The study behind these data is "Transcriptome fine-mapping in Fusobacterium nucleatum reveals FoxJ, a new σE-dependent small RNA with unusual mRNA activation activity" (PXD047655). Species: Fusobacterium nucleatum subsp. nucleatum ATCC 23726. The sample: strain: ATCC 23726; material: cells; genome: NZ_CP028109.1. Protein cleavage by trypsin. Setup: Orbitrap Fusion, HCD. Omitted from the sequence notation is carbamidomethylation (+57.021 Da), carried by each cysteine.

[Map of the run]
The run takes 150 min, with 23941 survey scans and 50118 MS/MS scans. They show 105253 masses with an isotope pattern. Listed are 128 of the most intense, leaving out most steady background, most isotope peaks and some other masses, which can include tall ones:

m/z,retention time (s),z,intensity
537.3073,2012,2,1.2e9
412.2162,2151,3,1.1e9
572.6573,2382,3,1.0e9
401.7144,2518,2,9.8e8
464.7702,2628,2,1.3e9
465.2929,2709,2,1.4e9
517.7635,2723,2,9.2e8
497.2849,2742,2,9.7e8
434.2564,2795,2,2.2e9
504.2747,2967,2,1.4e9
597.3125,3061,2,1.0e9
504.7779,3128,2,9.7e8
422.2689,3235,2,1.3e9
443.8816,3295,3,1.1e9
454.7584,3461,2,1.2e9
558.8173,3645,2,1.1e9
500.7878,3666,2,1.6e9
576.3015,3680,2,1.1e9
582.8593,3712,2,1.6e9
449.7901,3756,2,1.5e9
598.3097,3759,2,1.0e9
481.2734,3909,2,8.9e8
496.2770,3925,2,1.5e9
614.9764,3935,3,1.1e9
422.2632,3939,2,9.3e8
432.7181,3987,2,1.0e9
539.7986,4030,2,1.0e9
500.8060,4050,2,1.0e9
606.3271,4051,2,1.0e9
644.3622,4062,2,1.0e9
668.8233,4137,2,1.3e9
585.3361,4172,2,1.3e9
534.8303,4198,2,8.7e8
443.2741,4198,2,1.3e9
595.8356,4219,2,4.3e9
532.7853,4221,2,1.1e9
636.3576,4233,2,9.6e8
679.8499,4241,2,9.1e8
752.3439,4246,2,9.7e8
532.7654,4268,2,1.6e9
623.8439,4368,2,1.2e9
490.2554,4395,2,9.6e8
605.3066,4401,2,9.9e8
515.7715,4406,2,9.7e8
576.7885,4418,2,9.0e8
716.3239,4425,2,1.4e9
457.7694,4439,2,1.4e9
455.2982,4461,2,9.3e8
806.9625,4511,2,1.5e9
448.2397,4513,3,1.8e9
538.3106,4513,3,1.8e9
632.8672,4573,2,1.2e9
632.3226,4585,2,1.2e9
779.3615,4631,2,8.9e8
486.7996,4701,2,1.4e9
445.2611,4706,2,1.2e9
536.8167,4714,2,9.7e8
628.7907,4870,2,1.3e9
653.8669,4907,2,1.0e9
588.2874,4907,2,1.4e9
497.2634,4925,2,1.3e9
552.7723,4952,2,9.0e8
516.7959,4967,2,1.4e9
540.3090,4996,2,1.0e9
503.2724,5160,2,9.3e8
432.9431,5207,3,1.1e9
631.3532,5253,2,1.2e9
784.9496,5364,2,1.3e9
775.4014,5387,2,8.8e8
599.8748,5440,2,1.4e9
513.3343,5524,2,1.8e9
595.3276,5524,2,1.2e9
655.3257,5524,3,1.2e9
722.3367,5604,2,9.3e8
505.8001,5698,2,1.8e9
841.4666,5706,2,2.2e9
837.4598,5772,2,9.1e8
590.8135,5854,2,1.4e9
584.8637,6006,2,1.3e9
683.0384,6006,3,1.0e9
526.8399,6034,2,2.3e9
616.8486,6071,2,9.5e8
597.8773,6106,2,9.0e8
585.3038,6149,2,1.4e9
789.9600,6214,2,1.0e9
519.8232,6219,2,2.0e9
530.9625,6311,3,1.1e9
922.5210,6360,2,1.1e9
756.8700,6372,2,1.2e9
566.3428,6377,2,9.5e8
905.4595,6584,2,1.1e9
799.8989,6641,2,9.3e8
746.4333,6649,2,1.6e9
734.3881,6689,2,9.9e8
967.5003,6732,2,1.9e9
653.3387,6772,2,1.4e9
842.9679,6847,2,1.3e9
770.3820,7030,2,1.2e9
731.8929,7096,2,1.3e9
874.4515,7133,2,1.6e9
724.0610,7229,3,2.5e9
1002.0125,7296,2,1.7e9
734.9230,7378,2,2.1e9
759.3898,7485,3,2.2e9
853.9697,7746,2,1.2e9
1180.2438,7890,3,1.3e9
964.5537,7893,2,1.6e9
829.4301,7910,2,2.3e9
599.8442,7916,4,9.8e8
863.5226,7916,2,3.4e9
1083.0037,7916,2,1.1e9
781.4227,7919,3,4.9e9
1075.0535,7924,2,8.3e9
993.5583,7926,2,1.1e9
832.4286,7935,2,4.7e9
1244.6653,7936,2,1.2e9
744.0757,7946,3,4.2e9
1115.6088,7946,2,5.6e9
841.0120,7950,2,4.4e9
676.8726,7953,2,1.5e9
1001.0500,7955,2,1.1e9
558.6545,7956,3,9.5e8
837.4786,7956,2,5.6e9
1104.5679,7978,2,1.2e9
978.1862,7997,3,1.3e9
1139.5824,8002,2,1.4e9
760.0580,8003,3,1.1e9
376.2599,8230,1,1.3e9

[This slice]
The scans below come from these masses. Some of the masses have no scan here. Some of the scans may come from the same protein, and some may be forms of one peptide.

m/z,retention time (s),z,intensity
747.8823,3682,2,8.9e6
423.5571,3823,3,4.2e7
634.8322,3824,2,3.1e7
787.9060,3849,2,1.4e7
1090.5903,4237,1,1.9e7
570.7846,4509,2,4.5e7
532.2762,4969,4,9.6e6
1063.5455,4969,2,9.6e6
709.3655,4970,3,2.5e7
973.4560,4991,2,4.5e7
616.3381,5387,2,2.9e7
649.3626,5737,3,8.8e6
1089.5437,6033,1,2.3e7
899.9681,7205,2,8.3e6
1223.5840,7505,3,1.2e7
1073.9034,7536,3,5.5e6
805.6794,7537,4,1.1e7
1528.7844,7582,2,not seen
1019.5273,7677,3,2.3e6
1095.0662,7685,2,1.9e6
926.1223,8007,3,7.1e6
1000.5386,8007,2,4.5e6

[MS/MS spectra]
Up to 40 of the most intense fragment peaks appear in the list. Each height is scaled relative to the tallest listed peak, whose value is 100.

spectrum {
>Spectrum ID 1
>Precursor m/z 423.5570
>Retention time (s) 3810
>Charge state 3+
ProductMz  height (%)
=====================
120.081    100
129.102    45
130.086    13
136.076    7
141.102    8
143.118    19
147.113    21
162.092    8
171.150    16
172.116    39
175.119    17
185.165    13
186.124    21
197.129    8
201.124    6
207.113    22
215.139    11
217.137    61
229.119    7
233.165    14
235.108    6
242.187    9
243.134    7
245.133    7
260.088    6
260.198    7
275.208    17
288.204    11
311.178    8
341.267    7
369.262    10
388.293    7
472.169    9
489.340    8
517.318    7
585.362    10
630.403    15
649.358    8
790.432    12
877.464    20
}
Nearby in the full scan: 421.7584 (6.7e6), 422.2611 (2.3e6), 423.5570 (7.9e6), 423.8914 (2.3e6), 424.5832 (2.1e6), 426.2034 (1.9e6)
Assignments: {"120.081": "imm F", "129.102": "y1-H2O", "130.086": "y1-NH3", "147.113": "y1", "197.129": "int TL-H2O", "207.113": "int FS-CO", "215.139": "int TL", "217.137": "a2", "235.108": "int FS", "242.187": "int LK", "245.133": "b2", "260.088": "int SGD", "275.208": "y2", "388.293": "y3", "489.340": "y4", "790.432": "y7", "877.464": "y8"}
Match: MLFSGDETLKK (secure)

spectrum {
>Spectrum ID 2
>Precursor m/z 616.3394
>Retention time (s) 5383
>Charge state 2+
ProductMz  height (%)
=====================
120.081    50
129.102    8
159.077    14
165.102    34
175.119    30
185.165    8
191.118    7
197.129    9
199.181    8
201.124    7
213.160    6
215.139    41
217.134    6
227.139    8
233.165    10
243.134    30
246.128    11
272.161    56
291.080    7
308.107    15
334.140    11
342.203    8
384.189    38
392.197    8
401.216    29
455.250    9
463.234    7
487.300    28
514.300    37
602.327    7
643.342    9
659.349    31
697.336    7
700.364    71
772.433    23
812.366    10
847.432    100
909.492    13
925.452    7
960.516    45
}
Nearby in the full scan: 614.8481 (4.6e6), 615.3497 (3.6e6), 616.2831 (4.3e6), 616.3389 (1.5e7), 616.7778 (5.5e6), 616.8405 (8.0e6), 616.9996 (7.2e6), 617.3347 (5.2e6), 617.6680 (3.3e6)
Assignments: {"120.081": "imm F", "159.077": "b2", "175.119": "y1", "215.139": "int EI-CO", "243.134": "int EI", "272.161": "b3", "334.140": "int FGE", "384.189": "y3-NH3", "401.216": "y3", "514.300": "y4", "643.342": "y5", "700.364": "y6", "847.432": "y7", "960.516": "y8"}
Match: TGIIFGEIPER (secure)

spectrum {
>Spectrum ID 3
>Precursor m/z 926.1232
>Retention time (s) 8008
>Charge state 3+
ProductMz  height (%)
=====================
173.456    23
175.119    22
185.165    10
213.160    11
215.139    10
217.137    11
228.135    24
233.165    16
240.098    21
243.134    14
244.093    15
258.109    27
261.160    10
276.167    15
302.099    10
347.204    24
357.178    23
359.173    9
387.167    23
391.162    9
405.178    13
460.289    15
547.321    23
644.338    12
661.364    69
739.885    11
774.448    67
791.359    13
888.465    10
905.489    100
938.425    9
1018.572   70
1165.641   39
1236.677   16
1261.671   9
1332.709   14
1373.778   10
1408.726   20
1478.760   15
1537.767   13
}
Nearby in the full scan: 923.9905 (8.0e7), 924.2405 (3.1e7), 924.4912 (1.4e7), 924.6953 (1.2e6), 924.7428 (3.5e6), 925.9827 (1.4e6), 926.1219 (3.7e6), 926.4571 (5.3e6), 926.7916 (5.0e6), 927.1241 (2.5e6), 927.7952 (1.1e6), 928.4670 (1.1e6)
Assignments: {"175.119": "y1", "215.139": "int TI", "228.135": "b2", "233.165": "int FL-CO", "243.134": "int IE", "244.093": "int NE", "261.160": "int FL", "276.167": "y2", "302.099": "int EGD", "347.204": "y3", "357.178": "b3", "359.173": "int MLN", "391.162": "int NEF", "460.289": "y4", "547.321": "y5", "644.338": "y6-NH3", "661.364": "y6", "774.448": "y7", "791.359": "b7", "888.465": "y8-NH3", "905.489": "y8", "938.425": "b8", "1018.572": "y9", "1165.641": "y10", "1236.677": "y11", "1408.726": "y13", "1537.767": "y14"}
Match: LNEFTADFSTIEGDAFLMLNSLATR (secure)

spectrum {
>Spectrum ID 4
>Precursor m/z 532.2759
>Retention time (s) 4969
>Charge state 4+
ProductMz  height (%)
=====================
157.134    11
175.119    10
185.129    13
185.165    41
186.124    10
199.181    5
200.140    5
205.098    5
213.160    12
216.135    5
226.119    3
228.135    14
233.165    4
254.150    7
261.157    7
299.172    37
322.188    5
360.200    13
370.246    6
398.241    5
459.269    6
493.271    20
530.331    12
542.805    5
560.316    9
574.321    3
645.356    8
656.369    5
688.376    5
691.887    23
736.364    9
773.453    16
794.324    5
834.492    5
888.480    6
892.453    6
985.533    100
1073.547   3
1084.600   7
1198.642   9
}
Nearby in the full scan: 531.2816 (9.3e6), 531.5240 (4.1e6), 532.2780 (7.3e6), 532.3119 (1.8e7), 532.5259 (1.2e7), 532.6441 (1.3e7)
Assignments: {"175.119": "y1", "254.150": "b3-H2O", "360.200": "y3", "459.269": "y4", "560.316": "y5", "688.376": "y6"}
Match: GTILFGAHDHEFIQTVANR (probable)
Probable second peptide in the scan: VIALNVPDKDIIER [z=3] - b2 213.160, y4 530.331, y5 645.356, y6 773.453, y7 888.480, y8 985.533, y9 1084.600, y10 1198.642

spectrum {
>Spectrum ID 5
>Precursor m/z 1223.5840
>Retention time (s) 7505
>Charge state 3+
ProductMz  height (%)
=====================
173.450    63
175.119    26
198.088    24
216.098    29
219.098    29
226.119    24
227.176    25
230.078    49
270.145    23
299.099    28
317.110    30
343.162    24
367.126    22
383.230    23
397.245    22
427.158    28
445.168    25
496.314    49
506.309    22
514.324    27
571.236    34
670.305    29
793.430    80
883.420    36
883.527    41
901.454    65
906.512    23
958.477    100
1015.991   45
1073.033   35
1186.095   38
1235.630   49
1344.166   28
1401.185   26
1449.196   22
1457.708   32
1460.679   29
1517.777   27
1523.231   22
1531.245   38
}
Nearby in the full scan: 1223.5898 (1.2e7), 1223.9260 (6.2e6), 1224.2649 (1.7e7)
Assignments: {"175.119": "y1", "198.088": "int SQ-H2O", "216.098": "int SQ", "227.176": "int LI", "230.078": "b2", "299.099": "b3-H2O", "317.110": "b3", "427.158": "b4-H2O", "445.168": "b4", "506.309": "y4", "901.454": "y7", "958.477": "y15++", "1015.991": "y16++", "1186.095": "y19++", "1235.630": "y20++", "1449.196": "y24-NH3++", "1457.708": "y24++", "1460.679": "y12", "1531.245": "y25++"}
Match: DNSQYFNNTDVNLIDWLRPYSPDEHEAFIR (favoured); or DNSKYFNNTDVNLIDWLRPYSPDEHEAFIR (outside chance)

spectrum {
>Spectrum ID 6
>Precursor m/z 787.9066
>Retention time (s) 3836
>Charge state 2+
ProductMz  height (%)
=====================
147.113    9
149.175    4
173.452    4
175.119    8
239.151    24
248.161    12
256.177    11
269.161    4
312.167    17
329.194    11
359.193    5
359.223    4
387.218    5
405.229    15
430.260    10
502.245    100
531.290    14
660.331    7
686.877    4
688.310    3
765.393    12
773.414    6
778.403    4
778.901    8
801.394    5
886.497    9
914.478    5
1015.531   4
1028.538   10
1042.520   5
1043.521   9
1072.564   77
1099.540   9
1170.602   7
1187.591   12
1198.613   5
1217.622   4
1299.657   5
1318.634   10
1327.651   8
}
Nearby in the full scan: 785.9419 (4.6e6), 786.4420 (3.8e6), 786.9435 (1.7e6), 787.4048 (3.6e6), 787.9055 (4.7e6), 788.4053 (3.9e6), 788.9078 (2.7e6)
Assignments: {"147.113": "y1", "248.161": "y2", "359.193": "y3-H2O", "686.877": "y12++", "778.901": "parent-H2O++", "1042.520": "b9", "1099.540": "b10", "1198.613": "b11", "1299.657": "a12", "1327.651": "b12"}
Match: SDVENRVIEGVETK (probable)

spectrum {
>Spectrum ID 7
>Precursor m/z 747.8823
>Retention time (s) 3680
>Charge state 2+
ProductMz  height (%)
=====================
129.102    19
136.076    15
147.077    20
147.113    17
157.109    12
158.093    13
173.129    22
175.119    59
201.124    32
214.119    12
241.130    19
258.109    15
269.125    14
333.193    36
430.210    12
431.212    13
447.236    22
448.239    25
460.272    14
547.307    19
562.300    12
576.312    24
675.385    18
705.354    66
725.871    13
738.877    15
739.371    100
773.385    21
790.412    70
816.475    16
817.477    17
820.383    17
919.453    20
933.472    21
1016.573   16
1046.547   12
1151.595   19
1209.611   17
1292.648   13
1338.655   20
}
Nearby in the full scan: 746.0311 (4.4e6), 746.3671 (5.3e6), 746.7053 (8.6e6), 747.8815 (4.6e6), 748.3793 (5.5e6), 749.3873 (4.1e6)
Assignments: {"136.076": "imm Y", "157.109": "y1-H2O", "158.093": "y1-NH3", "175.119": "y1", "269.125": "b2-NH3", "562.300": "b4", "576.312": "y5", "675.385": "b5", "705.354": "y6", "738.877": "parent-H2O++", "739.371": "parent-NH3++", "773.385": "b6-NH3", "790.412": "b6", "820.383": "y7", "919.453": "b7", "933.472": "y8", "1046.547": "y9", "1209.611": "y10", "1338.655": "y11"}
Match: REYLLDETNSVR (secure)

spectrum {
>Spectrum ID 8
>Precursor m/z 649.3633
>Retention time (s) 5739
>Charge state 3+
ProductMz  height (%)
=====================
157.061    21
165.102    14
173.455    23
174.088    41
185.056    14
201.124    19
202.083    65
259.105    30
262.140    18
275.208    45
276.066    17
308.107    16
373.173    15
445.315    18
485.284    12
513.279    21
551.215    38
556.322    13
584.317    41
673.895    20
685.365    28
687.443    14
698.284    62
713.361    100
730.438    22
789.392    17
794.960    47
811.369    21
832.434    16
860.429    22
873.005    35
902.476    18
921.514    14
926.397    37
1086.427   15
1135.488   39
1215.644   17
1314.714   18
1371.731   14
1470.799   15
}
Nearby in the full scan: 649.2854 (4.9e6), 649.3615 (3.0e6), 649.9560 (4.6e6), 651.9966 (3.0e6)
Assignments: {"174.088": "a2", "185.056": "b2-NH3", "202.083": "b2", "259.105": "b3", "275.208": "y2", "373.173": "int SGVE", "445.315": "y4", "673.895": "y11++", "687.443": "y6", "730.438": "y12++", "794.960": "y13++", "873.005": "y15++"}
Match: NSGVEIFRQDIIEAVKK (secure)
Probable second peptide in the scan: ERNLAEFCDIFCEDK [z=3] - y2 262.140, b4 513.279, y4 551.215, b5 584.317, y5 698.284, b6 713.361, y6 811.369, b7 860.429, y7 926.397, y8 1086.427, b9 1135.488

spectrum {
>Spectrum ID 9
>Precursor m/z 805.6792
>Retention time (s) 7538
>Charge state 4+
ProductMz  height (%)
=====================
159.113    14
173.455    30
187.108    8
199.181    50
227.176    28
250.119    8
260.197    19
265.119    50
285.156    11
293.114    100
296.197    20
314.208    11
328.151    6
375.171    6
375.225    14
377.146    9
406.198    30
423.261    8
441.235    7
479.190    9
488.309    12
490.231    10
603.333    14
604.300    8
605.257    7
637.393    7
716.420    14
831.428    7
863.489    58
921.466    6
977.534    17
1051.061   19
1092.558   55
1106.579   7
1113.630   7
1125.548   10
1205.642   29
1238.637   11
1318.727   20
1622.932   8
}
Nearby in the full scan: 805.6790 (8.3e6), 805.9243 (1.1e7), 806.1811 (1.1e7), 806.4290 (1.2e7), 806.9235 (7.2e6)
Assignments: {"199.181": "a2", "227.176": "b2", "260.197": "y2", "285.156": "int GIN", "296.197": "b3-H2O", "314.208": "b3", "328.151": "int PET", "375.171": "int SVMG", "423.261": "y3", "441.235": "int IPET", "479.190": "int PEDH", "604.300": "int PETLY", "637.393": "y5", "863.489": "y7", "1051.061": "y17++", "1106.579": "y18-NH3++", "1113.630": "y9", "1622.932": "y13"}
Match: LLSVMGINYQPEDHPWILHIPETLYLK (probable)
Probable second peptide in the scan: YELIDNFLDIDLK [z=2] - b2 293.114, y3 375.225, b3 406.198, y4 488.309, y5 603.333, y6 716.420, y8 977.534, y9 1092.558, y10 1205.642, y11 1318.727

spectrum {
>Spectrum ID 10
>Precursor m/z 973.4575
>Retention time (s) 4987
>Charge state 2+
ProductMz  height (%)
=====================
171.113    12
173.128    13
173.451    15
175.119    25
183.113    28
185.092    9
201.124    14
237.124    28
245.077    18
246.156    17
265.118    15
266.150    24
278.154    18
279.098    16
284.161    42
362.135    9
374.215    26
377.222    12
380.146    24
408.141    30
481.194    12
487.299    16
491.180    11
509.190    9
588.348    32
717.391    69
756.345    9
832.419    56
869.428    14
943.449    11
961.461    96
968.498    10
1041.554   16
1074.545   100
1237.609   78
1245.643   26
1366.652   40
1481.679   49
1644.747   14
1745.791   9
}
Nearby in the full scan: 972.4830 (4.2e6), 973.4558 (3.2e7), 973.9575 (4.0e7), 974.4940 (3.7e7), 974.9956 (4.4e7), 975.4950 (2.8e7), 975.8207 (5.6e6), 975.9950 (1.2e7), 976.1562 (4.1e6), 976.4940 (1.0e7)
Assignments: {"173.128": "a2", "175.119": "y1", "183.113": "b2-H2O", "201.124": "b2", "237.124": "int TY-CO", "245.077": "int DE", "246.156": "y2", "265.118": "int TY", "279.098": "int YD", "284.161": "b3-H2O", "362.135": "int TYD-H2O", "374.215": "y3", "380.146": "int TYD", "408.141": "int YDE", "481.194": "int TTYD", "487.299": "y4", "509.190": "int TYDE", "588.348": "y5", "717.391": "y6", "832.419": "y7", "943.449": "y8-H2O", "961.461": "y8", "1074.545": "y9", "1237.609": "y10", "1366.652": "y11", "1481.679": "y12", "1644.747": "y13", "1745.791": "y14"}
Match: VTTYDEYLEDETIQAR (secure)

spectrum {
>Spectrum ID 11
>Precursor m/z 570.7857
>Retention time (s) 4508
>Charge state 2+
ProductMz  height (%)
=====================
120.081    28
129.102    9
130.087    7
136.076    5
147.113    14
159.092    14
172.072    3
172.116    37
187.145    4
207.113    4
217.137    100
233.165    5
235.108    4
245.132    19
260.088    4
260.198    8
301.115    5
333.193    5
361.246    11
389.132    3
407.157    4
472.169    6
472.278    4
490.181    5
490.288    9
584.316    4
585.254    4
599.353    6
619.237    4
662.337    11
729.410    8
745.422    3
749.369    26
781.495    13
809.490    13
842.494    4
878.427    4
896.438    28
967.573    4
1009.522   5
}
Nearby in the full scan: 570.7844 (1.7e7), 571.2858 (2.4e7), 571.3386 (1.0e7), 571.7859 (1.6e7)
Compared with scan 1, the neutral mass is about 128.09 Da lighter. Shared peaks include that scan's b2 and y1. Shifted by that mass: that scan's y3 to 260.198 (y2 here), y4 to 361.246 (y3 here), y7 to 662.337 (y6 here), y8 to 749.369 (y7 here).
Assignments: {"120.081": "imm F", "129.102": "y1-H2O", "130.087": "y1-NH3", "147.113": "y1", "207.113": "int FS-CO", "217.137": "a2", "235.108": "int FS", "245.132": "b2", "260.088": "int SGD", "260.198": "y2", "361.246": "y3", "389.132": "int SGDE", "407.157": "int FSGD", "472.278": "y4-H2O", "490.288": "y4", "662.337": "y6", "749.369": "y7", "878.427": "y8-H2O", "896.438": "y8", "1009.522": "y9"}
Match: MLFSGDETLK (secure)

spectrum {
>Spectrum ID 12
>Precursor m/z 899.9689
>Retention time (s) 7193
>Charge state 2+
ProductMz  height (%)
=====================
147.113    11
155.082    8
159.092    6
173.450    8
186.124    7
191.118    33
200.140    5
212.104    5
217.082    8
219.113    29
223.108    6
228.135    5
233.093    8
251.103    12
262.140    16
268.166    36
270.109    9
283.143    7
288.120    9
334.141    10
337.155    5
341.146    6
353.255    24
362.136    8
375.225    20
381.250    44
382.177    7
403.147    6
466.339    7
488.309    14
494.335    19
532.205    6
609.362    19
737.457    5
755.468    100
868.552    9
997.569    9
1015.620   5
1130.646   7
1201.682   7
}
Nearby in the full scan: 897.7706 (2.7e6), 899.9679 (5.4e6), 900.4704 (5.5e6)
Assignments: {"147.113": "y1", "155.082": "int PG", "191.118": "a2", "217.082": "int SE", "219.113": "b2", "223.108": "int YS-CO", "233.093": "int YS-H2O", "251.103": "int YS", "262.140": "y2", "268.166": "int IPG", "270.109": "int SEA-H2O", "288.120": "int SEA", "334.141": "int ADF", "375.225": "y3", "381.250": "int IPGL", "382.177": "b3", "403.147": "int SEAD", "488.309": "y4", "494.335": "int PGLII", "609.362": "int PGLIID", "737.457": "y7-H2O", "755.468": "y7", "868.552": "y8", "1015.620": "y9", "1130.646": "y10", "1201.682": "y11"}
Match: AFYSEADFIPGLIIDK (secure)

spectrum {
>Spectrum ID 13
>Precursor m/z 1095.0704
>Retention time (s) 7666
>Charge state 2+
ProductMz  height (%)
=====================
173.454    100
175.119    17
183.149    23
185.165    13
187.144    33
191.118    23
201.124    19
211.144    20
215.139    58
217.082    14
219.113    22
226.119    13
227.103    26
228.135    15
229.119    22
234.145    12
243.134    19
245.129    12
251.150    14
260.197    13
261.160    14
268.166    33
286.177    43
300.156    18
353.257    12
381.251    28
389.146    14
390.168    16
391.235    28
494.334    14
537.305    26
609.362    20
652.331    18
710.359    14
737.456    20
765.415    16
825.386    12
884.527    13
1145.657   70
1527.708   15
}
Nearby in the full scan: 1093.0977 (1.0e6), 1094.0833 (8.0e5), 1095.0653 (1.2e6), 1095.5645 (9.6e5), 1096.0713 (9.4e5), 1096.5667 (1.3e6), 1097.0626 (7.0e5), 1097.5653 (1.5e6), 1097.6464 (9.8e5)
Against scan 12, the neutral mass is about 390.20 Da heavier. Shared peaks include scan 12's b2. Moved by the same mass: scan 12's y1 to 537.305 (y4 here), y2 to 652.331 (y5 here), y3 to 765.415 (y6 here), y7 to 1145.657 (y10 here).
Assignments: {"191.118": "a2", "219.113": "b2", "537.305": "y4", "652.331": "y5", "765.415": "y6", "1145.657": "y10"}
Match: AFYSEADFIPGLIIDKFDK (probable)

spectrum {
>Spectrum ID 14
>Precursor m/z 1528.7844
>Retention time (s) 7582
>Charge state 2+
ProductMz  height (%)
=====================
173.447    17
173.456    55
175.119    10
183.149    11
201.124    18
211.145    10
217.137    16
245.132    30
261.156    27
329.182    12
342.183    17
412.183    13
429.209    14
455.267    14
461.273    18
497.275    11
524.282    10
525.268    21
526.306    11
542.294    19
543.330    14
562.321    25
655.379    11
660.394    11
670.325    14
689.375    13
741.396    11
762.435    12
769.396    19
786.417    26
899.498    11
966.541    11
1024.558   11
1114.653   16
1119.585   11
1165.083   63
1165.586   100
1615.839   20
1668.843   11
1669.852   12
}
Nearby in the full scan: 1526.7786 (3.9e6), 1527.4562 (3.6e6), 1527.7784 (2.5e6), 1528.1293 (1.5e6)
Assignments: {"217.137": "a2", "245.132": "b2", "261.156": "y2", "329.182": "int LSGA", "461.273": "y4", "562.321": "y5", "670.325": "b7-NH3", "762.435": "y7", "769.396": "b8-NH3", "786.417": "b8", "899.498": "b9", "1119.585": "y10", "1668.843": "y15", "1669.852": "b16-H2O"}
Match: LMLSGANVLLFDNPSDHLDLESITSLNK (probable)

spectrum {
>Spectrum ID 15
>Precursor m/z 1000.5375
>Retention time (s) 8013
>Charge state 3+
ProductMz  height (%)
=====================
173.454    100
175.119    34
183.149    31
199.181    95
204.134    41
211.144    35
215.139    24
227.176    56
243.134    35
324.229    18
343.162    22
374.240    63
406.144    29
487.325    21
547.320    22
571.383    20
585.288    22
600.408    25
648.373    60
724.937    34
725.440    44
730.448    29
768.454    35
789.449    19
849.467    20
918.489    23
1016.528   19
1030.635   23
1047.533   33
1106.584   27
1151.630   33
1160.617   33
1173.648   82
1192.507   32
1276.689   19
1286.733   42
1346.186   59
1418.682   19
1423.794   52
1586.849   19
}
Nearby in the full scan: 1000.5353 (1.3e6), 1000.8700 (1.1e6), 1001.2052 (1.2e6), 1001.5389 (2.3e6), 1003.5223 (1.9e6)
Assignments: {"175.119": "y1", "199.181": "a2", "227.176": "b2", "343.162": "int DGGI", "585.288": "b6", "730.448": "y6", "1016.528": "y17++", "1173.648": "y10", "1286.733": "y11", "1423.794": "y12", "1586.849": "y13"}
Match: LLEDGGILGVITCAYHISLQDLIEVTR via the M+1 peak (probable)

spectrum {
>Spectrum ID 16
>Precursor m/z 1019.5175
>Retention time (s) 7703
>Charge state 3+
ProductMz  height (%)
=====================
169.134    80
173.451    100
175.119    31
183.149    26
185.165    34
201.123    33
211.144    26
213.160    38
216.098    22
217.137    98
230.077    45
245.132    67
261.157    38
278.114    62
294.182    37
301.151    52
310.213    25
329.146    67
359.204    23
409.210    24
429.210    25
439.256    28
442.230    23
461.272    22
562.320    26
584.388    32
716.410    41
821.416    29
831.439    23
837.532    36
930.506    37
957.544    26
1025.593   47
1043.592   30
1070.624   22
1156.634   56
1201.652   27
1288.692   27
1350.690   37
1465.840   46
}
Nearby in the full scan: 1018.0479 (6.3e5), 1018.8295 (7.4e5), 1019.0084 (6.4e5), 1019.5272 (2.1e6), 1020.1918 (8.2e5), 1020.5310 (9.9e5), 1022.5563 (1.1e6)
Same neutral mass as scan 14, in a different charge state, but 2 min later. The peaks in common include scan 14's b2, y2, y4 and y5.
Assignments: {"217.137": "a2", "245.132": "b2", "261.157": "y2", "461.272": "y4", "562.320": "y5"}
Match: LMLSGANVLLFDNPSDHLDLESITSLNK (uncertain)

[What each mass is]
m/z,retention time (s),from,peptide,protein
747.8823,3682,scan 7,REYLLDETNSVR,Met-10+ like-protein (D5RAD3)
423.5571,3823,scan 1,MLFSGDETLKK,"ABC transporter, ATP-binding protein (D5RBQ5)"
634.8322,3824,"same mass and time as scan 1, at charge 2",MLFSGDETLKK,"ABC transporter, ATP-binding protein (D5RBQ5)"
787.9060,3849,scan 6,SDVENRVIEGVETK,Met-10+ like-protein (D5RAD3)
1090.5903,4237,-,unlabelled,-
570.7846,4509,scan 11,MLFSGDETLK,"ABC transporter, ATP-binding protein (D5RBQ5)"
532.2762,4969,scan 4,GTILFGAHDHEFIQTVANR,"ABC transporter, ATP-binding protein (D5RBQ5)"
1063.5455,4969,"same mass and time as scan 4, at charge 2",GTILFGAHDHEFIQTVANR,"ABC transporter, ATP-binding protein (D5RBQ5)"
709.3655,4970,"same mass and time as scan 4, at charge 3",GTILFGAHDHEFIQTVANR,"ABC transporter, ATP-binding protein (D5RBQ5)"
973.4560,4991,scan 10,VTTYDEYLEDETIQAR,"ABC transporter, ATP-binding protein (D5RBQ5)"
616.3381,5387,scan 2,TGIIFGEIPER,Met-10+ like-protein (D5RAD3)
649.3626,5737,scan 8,NSGVEIFRQDIIEAVKK,Met-10+ like-protein (D5RAD3)
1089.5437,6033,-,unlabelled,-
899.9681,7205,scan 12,AFYSEADFIPGLIIDK,Met-10+ like-protein (D5RAD3)
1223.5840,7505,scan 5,DNSQYFNNTDVNLIDWLRPYSPDEHEAFIR (uncertain),"ABC transporter, ATP-binding protein (D5RBQ5), if the peptide is right"
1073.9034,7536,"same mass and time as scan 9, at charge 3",LLSVMGINYQPEDHPWILHIPETLYLK,Met-10+ like-protein (D5RAD3)
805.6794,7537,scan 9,LLSVMGINYQPEDHPWILHIPETLYLK,Met-10+ like-protein (D5RAD3)
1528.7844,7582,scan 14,LMLSGANVLLFDNPSDHLDLESITSLNK,"ABC transporter, ATP-binding protein (D5RBQ5)"
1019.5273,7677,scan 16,LMLSGANVLLFDNPSDHLDLESITSLNK (uncertain),"ABC transporter, ATP-binding protein (D5RBQ5), if the peptide is right"
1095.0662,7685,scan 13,AFYSEADFIPGLIIDKFDK,Met-10+ like-protein (D5RAD3)
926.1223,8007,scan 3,LNEFTADFSTIEGDAFLMLNSLATR,Met-10+ like-protein (D5RAD3)
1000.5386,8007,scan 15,LLEDGGILGVITCAYHISLQDLIEVTR via the M+1 peak,Met-10+ like-protein (D5RAD3)

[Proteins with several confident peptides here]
- Scans 1, 4, 10, 11 and 14: 5 peptides of ABC transporter, ATP-binding protein (HMPREF0397_0640, D5RBQ5). These scans cover residues 426-436, 453-480, 487-505 and 518-533 of its 539 residues. Scans 5 and 16 may belong here too.
- Scans 2, 3, 6, 7, 8, 9, 12, 13 and 15: 9 peptides of Met-10+ like-protein (HMPREF0397_0168, D5RAD3). These scans cover residues 88-118, 126-142, 153-177, 261-285, 323-349 and 358-384 of its 393 residues.